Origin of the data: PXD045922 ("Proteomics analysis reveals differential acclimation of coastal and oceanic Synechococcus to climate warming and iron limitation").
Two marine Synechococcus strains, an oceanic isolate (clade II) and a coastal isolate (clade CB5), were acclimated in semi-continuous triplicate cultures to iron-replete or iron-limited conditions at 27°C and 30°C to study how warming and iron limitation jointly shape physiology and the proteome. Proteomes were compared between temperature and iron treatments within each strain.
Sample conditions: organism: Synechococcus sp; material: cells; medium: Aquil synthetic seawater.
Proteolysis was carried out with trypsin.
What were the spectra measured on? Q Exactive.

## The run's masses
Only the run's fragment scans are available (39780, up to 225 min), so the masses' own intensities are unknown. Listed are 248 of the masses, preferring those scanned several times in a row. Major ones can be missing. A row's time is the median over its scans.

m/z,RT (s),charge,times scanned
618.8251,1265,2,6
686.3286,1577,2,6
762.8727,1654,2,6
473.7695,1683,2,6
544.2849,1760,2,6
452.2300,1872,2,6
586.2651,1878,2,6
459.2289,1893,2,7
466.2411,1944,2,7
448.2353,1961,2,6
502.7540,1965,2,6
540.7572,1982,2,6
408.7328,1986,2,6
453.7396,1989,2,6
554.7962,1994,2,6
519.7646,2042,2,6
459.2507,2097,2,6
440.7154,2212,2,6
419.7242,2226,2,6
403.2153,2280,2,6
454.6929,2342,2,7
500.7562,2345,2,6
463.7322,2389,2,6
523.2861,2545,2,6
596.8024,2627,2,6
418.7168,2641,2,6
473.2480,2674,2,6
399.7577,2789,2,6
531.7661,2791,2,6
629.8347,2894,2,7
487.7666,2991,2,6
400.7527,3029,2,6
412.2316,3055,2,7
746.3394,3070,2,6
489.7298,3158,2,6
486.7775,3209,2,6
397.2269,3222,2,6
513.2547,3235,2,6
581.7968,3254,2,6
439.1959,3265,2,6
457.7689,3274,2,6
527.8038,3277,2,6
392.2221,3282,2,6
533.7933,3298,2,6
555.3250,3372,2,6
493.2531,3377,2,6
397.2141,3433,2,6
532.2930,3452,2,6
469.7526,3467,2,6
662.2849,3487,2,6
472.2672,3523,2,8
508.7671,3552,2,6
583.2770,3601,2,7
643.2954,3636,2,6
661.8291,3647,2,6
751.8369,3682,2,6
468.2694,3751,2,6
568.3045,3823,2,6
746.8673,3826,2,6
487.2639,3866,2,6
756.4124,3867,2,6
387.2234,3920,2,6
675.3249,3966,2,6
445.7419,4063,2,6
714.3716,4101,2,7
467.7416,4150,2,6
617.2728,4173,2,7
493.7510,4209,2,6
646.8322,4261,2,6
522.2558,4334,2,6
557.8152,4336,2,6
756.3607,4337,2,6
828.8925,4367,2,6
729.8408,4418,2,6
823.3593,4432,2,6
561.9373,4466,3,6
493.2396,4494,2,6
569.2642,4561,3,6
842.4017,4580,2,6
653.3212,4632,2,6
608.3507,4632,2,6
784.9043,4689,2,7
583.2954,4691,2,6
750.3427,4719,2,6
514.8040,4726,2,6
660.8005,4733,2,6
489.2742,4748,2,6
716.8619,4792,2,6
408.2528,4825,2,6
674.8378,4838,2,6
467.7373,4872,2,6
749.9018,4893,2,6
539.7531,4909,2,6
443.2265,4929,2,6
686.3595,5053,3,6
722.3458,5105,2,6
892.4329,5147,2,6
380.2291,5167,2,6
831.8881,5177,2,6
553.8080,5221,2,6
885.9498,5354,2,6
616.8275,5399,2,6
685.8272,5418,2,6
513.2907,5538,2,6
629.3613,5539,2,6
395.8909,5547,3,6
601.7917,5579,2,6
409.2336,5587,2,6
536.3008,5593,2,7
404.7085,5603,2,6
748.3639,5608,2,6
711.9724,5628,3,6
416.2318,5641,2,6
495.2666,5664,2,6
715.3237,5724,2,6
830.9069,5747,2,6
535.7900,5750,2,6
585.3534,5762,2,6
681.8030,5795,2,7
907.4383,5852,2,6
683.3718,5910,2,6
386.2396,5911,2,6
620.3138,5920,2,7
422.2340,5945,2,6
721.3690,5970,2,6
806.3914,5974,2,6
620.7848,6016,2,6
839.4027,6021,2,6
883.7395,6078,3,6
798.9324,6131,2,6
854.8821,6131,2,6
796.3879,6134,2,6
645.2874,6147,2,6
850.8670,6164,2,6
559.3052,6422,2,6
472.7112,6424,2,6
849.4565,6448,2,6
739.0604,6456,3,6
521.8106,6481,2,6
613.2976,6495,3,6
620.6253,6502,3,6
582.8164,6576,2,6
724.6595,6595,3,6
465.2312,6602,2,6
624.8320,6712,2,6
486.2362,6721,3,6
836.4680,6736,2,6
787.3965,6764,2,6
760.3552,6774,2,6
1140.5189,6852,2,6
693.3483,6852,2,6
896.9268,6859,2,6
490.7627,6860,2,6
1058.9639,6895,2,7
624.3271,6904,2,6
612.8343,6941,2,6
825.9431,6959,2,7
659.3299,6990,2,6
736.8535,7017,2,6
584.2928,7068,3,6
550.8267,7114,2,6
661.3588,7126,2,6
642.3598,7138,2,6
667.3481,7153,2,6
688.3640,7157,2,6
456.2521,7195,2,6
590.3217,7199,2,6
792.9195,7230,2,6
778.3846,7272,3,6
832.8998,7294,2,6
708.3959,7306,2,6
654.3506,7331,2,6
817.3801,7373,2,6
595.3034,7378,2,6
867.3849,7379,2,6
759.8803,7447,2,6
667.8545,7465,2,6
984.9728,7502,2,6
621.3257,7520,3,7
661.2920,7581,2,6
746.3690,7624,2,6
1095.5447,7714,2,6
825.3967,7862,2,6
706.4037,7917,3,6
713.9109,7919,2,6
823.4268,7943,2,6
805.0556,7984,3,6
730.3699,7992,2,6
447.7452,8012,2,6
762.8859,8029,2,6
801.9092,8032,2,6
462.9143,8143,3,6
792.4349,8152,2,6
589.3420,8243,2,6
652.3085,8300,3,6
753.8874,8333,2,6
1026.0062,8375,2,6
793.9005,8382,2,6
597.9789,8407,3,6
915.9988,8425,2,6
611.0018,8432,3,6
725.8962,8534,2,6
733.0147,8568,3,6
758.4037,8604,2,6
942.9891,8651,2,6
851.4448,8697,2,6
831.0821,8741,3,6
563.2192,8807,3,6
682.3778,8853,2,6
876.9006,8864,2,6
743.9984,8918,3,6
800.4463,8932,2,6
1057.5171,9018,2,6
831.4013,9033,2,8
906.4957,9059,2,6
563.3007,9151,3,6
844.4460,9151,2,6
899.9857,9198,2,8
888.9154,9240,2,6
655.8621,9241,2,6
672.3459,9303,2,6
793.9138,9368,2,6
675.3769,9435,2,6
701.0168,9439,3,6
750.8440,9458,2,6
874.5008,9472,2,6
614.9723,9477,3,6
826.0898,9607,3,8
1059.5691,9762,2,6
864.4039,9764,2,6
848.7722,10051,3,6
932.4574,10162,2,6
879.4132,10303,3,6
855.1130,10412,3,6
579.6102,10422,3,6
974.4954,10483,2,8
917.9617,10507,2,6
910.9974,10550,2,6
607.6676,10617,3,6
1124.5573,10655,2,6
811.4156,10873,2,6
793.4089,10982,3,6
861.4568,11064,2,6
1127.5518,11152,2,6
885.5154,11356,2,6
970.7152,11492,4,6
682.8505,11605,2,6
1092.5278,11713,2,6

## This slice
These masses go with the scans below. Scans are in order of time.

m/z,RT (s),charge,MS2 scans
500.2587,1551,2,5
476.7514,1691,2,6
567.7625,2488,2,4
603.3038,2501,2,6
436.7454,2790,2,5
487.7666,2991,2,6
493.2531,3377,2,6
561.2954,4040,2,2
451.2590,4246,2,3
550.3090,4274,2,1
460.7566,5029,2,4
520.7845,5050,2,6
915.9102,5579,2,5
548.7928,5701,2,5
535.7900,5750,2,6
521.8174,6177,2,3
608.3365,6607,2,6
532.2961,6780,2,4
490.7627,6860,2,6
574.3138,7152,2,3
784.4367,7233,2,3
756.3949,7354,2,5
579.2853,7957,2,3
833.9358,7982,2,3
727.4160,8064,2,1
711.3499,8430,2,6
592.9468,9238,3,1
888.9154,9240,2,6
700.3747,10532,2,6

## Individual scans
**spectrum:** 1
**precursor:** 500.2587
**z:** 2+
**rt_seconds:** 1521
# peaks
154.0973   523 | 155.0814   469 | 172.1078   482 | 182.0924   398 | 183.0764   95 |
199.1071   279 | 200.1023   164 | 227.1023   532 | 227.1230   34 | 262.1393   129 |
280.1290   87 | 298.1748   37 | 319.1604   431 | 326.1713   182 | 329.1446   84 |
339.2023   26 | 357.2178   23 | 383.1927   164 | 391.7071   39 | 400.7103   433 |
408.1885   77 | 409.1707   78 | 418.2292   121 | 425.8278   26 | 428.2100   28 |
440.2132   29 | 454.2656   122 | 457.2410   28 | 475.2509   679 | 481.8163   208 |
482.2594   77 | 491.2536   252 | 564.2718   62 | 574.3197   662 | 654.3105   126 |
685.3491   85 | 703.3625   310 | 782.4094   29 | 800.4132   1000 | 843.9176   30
Annotated peaks:
mz,ion
172.1078,a2
182.0924,b2-H2O
183.0764,b2-NH3
199.1071,internal-PE-CO
200.1023,b2
227.1023,internal-PE
262.1393,y2
280.1290,b3-NH3
319.1604,y3
326.1713,internal-PEV
329.1446,internal-GVGD
383.1927,internal-PEVG
391.7071,y8-H2O++
400.7103,y8++
408.1885,b4-H2O
409.1707,b4-NH3
418.2292,y4
457.2410,y5-H2O
475.2509,y5
482.2594,internal-PEVGV
491.2536,parent-H2O++
564.2718,b6-H2O
574.3197,y6
685.3491,y7-H2O
703.3625,y7
782.4094,y8-H2O
800.4132,y8
ID: QAPEVGVGDK (confidence 0.99)

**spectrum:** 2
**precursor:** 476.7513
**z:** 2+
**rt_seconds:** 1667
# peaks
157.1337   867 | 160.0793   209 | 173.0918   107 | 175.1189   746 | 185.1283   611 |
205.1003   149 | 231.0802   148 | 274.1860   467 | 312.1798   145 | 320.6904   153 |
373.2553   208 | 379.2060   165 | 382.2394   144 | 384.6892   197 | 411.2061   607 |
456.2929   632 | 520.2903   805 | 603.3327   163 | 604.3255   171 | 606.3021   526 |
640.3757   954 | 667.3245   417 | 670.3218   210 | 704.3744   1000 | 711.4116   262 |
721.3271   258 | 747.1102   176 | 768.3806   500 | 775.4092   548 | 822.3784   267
Annotated peaks:
mz,ion
157.1337,a2
173.0918,internal-AT
175.1189,y1
185.1283,b2
274.1860,y2
373.2553,y3
384.6892,y6++
411.2061,y7-H2O++
456.2929,y4-CH4SO
520.2903,y4
667.3245,y5
704.3744,y6-CH4SO
768.3806,y6
775.4092,y7-CH4SO
822.3784,y7-NH3
ID: LATM[+15.9949]M[+15.9949]VVR (confidence 0.99)

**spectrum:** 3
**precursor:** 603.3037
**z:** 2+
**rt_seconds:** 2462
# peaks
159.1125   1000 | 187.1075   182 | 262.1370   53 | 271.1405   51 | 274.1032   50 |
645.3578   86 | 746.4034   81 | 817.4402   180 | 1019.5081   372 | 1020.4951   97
Annotated peaks:
mz,ion
159.1125,a2
187.1075,b2
262.1370,y2
271.1405,internal-AQA
274.1032,internal-SDA
645.3578,y6
746.4034,y7
817.4402,y8
1019.5081,y10
ID: SVSDATAQAIDK (confidence 0.90)

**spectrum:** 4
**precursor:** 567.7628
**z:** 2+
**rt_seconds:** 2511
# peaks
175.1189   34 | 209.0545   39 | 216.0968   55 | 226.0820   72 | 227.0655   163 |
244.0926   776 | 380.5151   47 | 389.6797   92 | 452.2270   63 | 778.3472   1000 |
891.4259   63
Annotated peaks:
mz,ion
175.1189,y1
216.0968,a2
226.0820,b2-H2O
227.0655,b2-NH3
244.0926,b2
389.6797,y6++
452.2270,y3
778.3472,y6
891.4259,y7
ID: DQLPNDNYR (confidence 0.99)

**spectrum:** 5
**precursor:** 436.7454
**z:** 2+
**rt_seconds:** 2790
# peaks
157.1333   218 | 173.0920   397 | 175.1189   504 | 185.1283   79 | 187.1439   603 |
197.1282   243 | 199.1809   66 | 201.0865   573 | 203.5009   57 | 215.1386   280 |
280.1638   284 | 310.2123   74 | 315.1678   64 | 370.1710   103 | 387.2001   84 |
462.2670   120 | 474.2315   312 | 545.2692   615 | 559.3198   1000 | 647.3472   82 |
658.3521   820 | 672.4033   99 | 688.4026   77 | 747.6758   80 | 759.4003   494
Annotated peaks:
mz,ion
157.1333,internal-LA-CO
175.1189,y1
185.1283,internal-LA
187.1439,a2
197.1282,b2-H2O
215.1386,b2
310.2123,b3-H2O
370.1710,y3-NH3
387.2001,y3
474.2315,y4
545.2692,y5
658.3521,y6
759.4003,y7
ID: ITLASPDR (confidence 0.99)

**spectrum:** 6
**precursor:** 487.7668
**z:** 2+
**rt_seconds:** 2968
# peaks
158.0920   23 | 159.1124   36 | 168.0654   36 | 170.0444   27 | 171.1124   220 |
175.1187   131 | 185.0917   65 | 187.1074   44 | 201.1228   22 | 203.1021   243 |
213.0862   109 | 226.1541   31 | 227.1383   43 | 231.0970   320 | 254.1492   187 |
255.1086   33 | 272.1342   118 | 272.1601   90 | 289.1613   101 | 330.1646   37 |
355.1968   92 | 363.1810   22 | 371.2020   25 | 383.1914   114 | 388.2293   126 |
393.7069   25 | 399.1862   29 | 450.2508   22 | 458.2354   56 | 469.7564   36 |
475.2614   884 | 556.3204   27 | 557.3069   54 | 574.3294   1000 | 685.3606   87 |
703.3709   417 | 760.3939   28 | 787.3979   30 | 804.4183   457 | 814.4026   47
Annotated peaks: no assignments
ID: no reliable match

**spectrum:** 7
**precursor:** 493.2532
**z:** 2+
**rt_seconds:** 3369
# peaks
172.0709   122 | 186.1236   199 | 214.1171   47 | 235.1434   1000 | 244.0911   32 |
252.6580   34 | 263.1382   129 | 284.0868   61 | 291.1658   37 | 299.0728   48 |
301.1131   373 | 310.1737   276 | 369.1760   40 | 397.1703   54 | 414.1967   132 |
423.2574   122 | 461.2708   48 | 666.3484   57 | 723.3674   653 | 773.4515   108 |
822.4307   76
Annotated peaks:
mz,ion
172.0709,internal-GN
235.1434,a2
244.0911,internal-NE
263.1382,b2
301.1131,internal-GNE
310.1737,y2
414.1967,internal-GNEL
423.2574,y3
666.3484,y5
723.3674,y6
822.4307,y7
ID: YVGNELYK (confidence 0.99)

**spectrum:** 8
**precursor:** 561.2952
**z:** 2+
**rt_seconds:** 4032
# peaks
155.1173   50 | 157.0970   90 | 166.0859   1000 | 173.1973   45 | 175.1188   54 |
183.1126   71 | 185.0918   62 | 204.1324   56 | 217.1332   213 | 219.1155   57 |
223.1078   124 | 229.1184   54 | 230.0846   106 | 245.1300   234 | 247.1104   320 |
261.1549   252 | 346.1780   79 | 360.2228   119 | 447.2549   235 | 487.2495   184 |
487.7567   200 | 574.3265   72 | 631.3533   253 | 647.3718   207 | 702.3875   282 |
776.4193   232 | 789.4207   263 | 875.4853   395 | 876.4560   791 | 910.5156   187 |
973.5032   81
Annotated peaks:
mz,ion
183.1126,b2-CH4SO
204.1324,y2
219.1155,a2
247.1104,b2
261.1549,y3
346.1780,b3
360.2228,y4
447.2549,y5
647.3718,y7
776.4193,y8
875.4853,y9
ID: VM[+15.9949]VESISVGGK (confidence 0.99)

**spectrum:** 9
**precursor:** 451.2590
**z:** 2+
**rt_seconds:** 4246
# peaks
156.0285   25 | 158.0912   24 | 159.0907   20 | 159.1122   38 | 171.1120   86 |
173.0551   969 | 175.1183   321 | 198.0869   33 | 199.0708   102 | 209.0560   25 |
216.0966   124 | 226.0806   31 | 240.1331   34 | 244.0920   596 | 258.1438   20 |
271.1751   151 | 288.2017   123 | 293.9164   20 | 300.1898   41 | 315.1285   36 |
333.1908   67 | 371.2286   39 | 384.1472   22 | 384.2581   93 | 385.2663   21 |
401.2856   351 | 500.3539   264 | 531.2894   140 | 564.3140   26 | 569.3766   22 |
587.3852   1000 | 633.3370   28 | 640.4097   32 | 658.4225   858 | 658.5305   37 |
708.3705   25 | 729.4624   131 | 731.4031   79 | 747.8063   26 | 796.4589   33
Annotated peaks:
mz,ion
158.0912,y1-NH3
173.0551,b2
175.1183,y1
216.0966,a3
226.0806,b3-H2O
240.1331,internal-ASV-H2O
244.0920,b3
258.1438,internal-ASV
271.1751,y2-NH3
288.2017,y2
300.1898,internal-SVL
315.1285,b4
371.2286,internal-ASVL
384.1472,b5-H2O
384.2581,y3-NH3
401.2856,y3
500.3539,y4
569.3766,y5-H2O
587.3852,y5
640.4097,y6-H2O
658.4225,y6
729.4624,y7
ID: DGAASVLIR (confidence 0.99)

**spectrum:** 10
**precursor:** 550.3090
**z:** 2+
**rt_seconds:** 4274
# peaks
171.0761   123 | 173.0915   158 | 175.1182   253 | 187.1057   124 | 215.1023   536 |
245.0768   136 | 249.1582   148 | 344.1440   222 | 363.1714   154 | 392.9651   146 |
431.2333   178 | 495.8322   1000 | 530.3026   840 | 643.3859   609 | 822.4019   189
Annotated peaks:
mz,ion
175.1182,y1
187.1057,a2
215.1023,b2
245.0768,internal-DE
344.1440,b3
431.2333,y4
530.3026,y5
643.3859,y6
ID: VDELIVAQGR (confidence 0.99)

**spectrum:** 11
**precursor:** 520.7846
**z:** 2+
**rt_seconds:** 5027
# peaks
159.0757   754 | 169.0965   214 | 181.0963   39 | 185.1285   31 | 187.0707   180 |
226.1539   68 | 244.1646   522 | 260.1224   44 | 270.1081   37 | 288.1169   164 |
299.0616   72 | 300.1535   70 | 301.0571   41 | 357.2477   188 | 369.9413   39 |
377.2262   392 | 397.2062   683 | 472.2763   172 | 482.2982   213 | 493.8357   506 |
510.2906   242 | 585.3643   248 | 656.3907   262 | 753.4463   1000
Annotated peaks:
mz,ion
159.0757,b2
169.0965,internal-PA
185.1285,internal-AL
187.0707,internal-GE
226.1539,y2-H2O
244.1646,y2
260.1224,a3
270.1081,b3-H2O
288.1169,b3
300.1535,internal-ALD
357.2477,y3
377.2262,y7++
397.2062,internal-PALD
472.2763,y4
510.2906,internal-PALDL
585.3643,y5
656.3907,y6
753.4463,y7
ID: TGEPALDLPK (confidence 0.99)

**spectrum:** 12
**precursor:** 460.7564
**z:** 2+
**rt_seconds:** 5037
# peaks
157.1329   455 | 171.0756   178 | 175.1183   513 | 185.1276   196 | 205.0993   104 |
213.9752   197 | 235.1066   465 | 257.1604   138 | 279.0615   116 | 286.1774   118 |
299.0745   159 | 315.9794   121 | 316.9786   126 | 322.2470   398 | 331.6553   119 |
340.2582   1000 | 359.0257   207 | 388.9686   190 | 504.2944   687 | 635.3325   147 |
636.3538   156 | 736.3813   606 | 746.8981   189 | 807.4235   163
Compared with scan 2, the neutral mass is about 31.99 Da lighter. The peaks in common include scan 2's b2 and y1. Shifted by that mass: that scan's y5 to 635.3325, y6 to 736.3813.
Annotated peaks:
mz,ion
157.1329,a2
175.1183,y1
185.1276,b2
257.1604,y2-NH3
286.1774,b3
504.2944,y4
635.3325,y5
736.3813,y6
807.4235,y7
ID: LATMMVVR (confidence 0.99)

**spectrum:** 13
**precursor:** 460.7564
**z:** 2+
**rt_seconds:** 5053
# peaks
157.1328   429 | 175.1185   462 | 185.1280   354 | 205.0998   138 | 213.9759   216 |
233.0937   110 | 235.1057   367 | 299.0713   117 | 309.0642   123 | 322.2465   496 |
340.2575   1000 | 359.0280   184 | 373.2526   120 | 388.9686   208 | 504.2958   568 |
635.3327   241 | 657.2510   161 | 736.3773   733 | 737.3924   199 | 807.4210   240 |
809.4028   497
Same precursor as scan 12 and at about the same time. The peaks in common include that scan's b2, y1, y4, y5, y6 and y7.
Annotated peaks:
mz,ion
157.1328,a2
175.1185,y1
185.1280,b2
205.0998,internal-TM-CO
233.0937,internal-TM
373.2526,y3
504.2958,y4
635.3327,y5
736.3773,y6
807.4210,y7
ID: LATMMVVR (confidence 0.99)

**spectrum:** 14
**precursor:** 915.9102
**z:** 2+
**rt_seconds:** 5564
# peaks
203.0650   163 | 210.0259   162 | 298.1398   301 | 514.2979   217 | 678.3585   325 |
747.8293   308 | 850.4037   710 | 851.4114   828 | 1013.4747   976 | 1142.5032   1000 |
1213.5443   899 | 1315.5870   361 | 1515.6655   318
Annotated peaks:
mz,ion
203.0650,b2
298.1398,b3-H2O
678.3585,y6
850.4037,y8
1013.4747,y9
1142.5032,y10
1213.5443,y11
1515.6655,y14
ID: DSISNTAEYGDYVSGPR (confidence 0.90)

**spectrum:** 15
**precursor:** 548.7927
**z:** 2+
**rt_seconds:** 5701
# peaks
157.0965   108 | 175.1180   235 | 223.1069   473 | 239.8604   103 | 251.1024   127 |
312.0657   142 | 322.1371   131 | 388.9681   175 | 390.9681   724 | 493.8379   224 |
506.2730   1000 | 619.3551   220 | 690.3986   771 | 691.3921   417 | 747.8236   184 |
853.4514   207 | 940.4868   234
Annotated peaks:
mz,ion
157.0965,b2
175.1180,y1
223.1069,internal-SY-CO
251.1024,internal-SY
322.1371,internal-SYA
506.2730,y4
619.3551,y5
690.3986,y6
853.4514,y7
940.4868,y8
ID: GVSYALPAYR (confidence 0.99)

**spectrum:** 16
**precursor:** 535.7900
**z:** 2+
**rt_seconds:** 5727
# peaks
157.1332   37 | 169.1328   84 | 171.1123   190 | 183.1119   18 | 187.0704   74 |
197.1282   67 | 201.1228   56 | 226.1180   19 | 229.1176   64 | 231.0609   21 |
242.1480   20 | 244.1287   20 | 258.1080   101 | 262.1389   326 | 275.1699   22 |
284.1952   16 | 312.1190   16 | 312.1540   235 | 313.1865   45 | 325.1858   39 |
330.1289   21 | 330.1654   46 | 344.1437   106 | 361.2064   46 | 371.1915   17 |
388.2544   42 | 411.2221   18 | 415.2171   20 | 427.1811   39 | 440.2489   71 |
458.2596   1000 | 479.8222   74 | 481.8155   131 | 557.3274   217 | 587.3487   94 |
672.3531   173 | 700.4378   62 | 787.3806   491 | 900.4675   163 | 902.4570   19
Annotated peaks:
mz,ion
169.1328,internal-VP-CO
171.1123,b2
197.1282,internal-VP
201.1228,internal-ID-CO
229.1176,internal-ID
231.0609,internal-DD
244.1287,y2-H2O
262.1389,y2
284.1952,b3
312.1540,internal-DVP
330.1289,internal-DDV
344.1437,internal-IDD
361.2064,y3
411.2221,internal-DVPV
427.1811,internal-DDVP
440.2489,y4-H2O
458.2596,y4
557.3274,y5
672.3531,y6
787.3806,y7
900.4675,y8
ID: GLIDDVPVDK (confidence 0.99)
Probable second peptide in the scan: ADALIAQLQK (2+), giving b2 187.0704, b3 258.1080, y2 275.1699, b4 371.1915, y3 388.2544, y5 587.3487, y6 700.4378

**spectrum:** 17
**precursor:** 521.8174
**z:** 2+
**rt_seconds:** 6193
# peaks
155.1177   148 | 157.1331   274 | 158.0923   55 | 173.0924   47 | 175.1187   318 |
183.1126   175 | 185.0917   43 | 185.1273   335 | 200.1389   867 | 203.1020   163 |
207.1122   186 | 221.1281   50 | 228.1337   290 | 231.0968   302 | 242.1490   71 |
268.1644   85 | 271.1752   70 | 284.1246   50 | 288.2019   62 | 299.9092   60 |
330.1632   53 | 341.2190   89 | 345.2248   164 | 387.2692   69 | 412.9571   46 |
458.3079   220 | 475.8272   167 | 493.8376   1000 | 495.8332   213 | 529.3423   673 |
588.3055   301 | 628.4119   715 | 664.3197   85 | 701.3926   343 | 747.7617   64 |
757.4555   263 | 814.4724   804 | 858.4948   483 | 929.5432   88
Annotated peaks:
mz,ion
157.1331,a2
158.0923,y1-NH3
175.1187,y1
185.1273,b2
242.1490,internal-VAA
268.1644,b3-H2O
271.1752,y2-NH3
288.2019,y2
330.1632,internal-TEV
341.2190,internal-VAAV
387.2692,y3
458.3079,y4
529.3423,y5
628.4119,y6
757.4555,y7
858.4948,y8
929.5432,y9
ID: LATEVAAVLR (confidence 0.99)

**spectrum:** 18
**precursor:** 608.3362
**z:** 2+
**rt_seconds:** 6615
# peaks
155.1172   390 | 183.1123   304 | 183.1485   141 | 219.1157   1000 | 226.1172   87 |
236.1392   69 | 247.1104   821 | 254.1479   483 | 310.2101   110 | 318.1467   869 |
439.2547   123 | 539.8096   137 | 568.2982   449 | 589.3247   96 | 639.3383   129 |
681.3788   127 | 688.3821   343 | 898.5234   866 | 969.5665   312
Annotated peaks:
mz,ion
183.1123,b2-CH4SO
219.1157,a2
247.1104,b2
254.1479,b3-CH4SO
310.2101,internal-PIV
318.1467,b3
439.2547,internal-PIVE
568.2982,internal-PIVEE
589.3247,y5
681.3788,internal-PIVEEI
688.3821,y6
898.5234,y8
969.5665,y9
ID: M[+15.9949]VAPIVEEIAK (confidence 0.90)

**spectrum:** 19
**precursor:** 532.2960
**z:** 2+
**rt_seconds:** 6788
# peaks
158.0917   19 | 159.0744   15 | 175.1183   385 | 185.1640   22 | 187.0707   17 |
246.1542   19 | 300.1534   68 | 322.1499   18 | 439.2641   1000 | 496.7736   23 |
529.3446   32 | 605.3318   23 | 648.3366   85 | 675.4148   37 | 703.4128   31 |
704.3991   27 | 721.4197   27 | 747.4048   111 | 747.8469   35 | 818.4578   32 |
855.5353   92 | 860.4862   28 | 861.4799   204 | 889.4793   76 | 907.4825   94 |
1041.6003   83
Annotated peaks: no assignments
ID: none found

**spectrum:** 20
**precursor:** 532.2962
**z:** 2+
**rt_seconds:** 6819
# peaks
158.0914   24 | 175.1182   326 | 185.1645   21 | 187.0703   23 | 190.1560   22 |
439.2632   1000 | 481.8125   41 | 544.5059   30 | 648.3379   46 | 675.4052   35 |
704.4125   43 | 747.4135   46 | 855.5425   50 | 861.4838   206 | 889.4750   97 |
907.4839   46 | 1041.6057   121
Annotated peaks:
mz,ion
158.0914,y1-NH3
175.1182,y1
648.3379,b6
747.4135,b7
855.5425,y8
861.4838,a9
889.4750,b9
ID: ADLVNLVAAR and a sodium ion in place of a proton (+21.982 Da), position not fixed by the fragments (confidence 0.40)

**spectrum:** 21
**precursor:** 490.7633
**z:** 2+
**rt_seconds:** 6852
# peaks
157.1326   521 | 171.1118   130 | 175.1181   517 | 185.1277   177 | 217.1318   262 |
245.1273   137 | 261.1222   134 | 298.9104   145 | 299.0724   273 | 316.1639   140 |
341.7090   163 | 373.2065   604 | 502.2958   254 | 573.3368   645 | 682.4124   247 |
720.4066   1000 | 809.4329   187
Annotated peaks:
mz,ion
157.1326,internal-AL-CO
175.1181,y1
185.1277,internal-AL
217.1318,internal-PF-CO
245.1273,internal-PF
261.1222,b2
316.1639,internal-PFA
502.2958,y4
573.3368,y5
720.4066,y6
ID: YPFALVDR (confidence 0.85)

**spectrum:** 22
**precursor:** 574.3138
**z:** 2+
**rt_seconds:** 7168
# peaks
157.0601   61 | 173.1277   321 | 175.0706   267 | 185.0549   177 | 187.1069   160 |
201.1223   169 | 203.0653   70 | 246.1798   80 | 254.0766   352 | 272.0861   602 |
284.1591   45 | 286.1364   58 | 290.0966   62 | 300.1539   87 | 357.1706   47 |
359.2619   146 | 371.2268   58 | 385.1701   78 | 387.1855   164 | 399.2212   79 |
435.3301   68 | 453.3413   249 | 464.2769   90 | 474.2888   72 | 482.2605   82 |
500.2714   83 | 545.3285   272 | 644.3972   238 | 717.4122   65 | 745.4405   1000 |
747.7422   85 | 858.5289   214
Annotated peaks:
mz,ion
173.1277,internal-SI-CO
175.0706,a2
185.0549,b2-H2O
201.1223,internal-SI
203.0653,b2
246.1798,y2
272.0861,b3-H2O
286.1364,internal-VAD
290.0966,b3
300.1539,internal-ADL
359.2619,y3
385.1701,b4-H2O
387.1855,internal-TVAD
399.2212,internal-VADL
464.2769,y9-H2O++
474.2888,y4
545.3285,y5
644.3972,y6
745.4405,y7
858.5289,y8
ID: DSSITVADLVK (confidence 0.99)

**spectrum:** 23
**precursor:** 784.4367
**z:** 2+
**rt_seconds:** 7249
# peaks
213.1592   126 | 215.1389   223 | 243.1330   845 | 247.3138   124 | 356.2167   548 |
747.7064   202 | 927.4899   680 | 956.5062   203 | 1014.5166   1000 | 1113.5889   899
Annotated peaks:
mz,ion
213.1592,internal-IV
215.1389,a2
243.1330,b2
356.2167,b3
927.4899,y9
1014.5166,y10
1113.5889,y11
ID: ELIVVSPIEGTPASR (confidence 0.90)

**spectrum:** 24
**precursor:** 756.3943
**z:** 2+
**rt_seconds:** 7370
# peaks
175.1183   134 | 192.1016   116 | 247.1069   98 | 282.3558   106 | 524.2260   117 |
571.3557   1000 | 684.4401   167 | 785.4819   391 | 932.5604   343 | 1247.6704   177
Annotated peaks:
mz,ion
175.1183,y1
247.1069,b2-H2O
571.3557,y5
684.4401,y6
785.4819,y7
932.5604,y8
1247.6704,y12
ID: YTSGGNFTIPTVVR (confidence 0.90)

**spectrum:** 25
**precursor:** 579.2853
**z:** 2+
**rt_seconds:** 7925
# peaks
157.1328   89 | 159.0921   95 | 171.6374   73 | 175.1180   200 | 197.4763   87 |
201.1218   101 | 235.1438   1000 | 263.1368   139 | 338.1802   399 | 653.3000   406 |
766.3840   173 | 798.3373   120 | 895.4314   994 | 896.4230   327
Annotated peaks:
mz,ion
159.0921,immonium W
175.1180,y1
235.1438,a2
263.1368,b2
338.1802,y2
653.3000,y4
766.3840,y5
895.4314,y6
ID: YVELWEYR (confidence 0.99)

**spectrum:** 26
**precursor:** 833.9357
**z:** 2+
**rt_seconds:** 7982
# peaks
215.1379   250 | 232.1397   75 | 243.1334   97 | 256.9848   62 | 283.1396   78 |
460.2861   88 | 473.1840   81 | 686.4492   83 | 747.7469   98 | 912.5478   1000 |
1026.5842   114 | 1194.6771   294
Annotated peaks:
mz,ion
215.1379,a2
243.1334,b2
283.1396,internal-PAN
460.2861,y4
473.1840,b4
686.4492,y6
912.5478,y8
1026.5842,y9
1194.6771,y11
ID: LEDDPANPELILTAR (confidence 0.90)

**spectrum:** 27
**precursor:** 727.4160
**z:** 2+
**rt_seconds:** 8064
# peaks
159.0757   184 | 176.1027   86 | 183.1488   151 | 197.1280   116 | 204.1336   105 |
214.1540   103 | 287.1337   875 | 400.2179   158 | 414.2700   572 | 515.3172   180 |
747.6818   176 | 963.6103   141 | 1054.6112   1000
Annotated peaks:
mz,ion
159.0757,b2
204.1336,y2
287.1337,b3
400.2179,b4
414.2700,y4
515.3172,y5
1054.6112,y10
ID: SAQLPISLETPIGK (confidence 0.90)

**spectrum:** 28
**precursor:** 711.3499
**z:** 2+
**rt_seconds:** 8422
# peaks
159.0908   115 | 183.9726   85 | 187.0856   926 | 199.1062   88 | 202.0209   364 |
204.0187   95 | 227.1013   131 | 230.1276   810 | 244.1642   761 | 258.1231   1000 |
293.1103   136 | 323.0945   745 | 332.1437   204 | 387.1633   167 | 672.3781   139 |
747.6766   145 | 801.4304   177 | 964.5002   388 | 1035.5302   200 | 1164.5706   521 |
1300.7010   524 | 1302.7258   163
Annotated peaks:
mz,ion
159.0908,immonium W
230.1276,a2
258.1231,b2
387.1633,b3
1035.5302,y9
1164.5706,y10
ID: WAELMATTLEEK (confidence 0.30)

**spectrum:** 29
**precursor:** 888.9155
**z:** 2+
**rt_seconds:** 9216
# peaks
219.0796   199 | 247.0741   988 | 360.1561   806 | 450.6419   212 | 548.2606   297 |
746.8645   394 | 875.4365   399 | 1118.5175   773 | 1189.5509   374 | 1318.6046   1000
Annotated peaks:
mz,ion
219.0796,a2
247.0741,b2
360.1561,b3
548.2606,y4
875.4365,y7
1118.5175,y10
1189.5509,y11
1318.6046,y12
ID: DMLVEAGADVLDNQMR (confidence 0.90)

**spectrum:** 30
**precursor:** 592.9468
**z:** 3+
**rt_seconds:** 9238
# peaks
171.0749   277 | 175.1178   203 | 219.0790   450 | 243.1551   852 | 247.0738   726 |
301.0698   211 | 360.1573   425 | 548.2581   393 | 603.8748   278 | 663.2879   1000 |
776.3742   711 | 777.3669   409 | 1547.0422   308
Same neutral mass as scan 29, in a different charge state and at about the same time. The peaks in common include scan 29's b2, b3 and y4.
Annotated peaks:
mz,ion
175.1178,y1
219.0790,a2
247.0738,b2
360.1573,b3
548.2581,y4
663.2879,y5
776.3742,y6
ID: DMLVEAGADVLDNQMR (confidence 0.90)

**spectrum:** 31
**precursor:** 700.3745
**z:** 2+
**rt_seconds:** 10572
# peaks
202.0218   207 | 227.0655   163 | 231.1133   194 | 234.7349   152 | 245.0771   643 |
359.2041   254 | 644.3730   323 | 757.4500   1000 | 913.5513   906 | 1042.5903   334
Annotated peaks:
mz,ion
227.0655,b2-H2O
245.0771,b2
359.2041,y3
644.3730,y6
757.4500,y7
913.5513,y9
1042.5903,y10
ID: EDLEGVLATLSPR (confidence 0.99)

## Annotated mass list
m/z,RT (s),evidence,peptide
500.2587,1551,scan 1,QAPEVGVGDK
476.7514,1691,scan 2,LATM[+15.9949]M[+15.9949]VVR
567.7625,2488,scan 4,DQLPNDNYR
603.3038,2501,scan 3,SVSDATAQAIDK
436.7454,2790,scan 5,ITLASPDR
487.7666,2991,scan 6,unknown
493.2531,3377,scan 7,YVGNELYK
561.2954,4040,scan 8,VM[+15.9949]VESISVGGK
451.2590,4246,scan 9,DGAASVLIR
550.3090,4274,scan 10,VDELIVAQGR
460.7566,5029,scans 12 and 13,LATMMVVR
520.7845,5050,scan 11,TGEPALDLPK
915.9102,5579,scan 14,DSISNTAEYGDYVSGPR
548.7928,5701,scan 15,GVSYALPAYR
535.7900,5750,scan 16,GLIDDVPVDK
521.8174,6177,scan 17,LATEVAAVLR
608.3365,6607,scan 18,M[+15.9949]VAPIVEEIAK
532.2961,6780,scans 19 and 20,"ADLVNLVAAR, carrying a sodium ion in place of a proton (+21.982 Da) at an undetermined site (only a guess)"
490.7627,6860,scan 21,YPFALVDR
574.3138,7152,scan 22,DSSITVADLVK
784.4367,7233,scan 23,ELIVVSPIEGTPASR
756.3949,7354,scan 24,YTSGGNFTIPTVVR
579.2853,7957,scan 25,YVELWEYR
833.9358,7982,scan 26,LEDDPANPELILTAR
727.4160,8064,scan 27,SAQLPISLETPIGK
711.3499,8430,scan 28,WAELMATTLEEK (only a guess)
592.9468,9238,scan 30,DMLVEAGADVLDNQMR
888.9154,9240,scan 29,DMLVEAGADVLDNQMR
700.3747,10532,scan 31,EDLEGVLATLSPR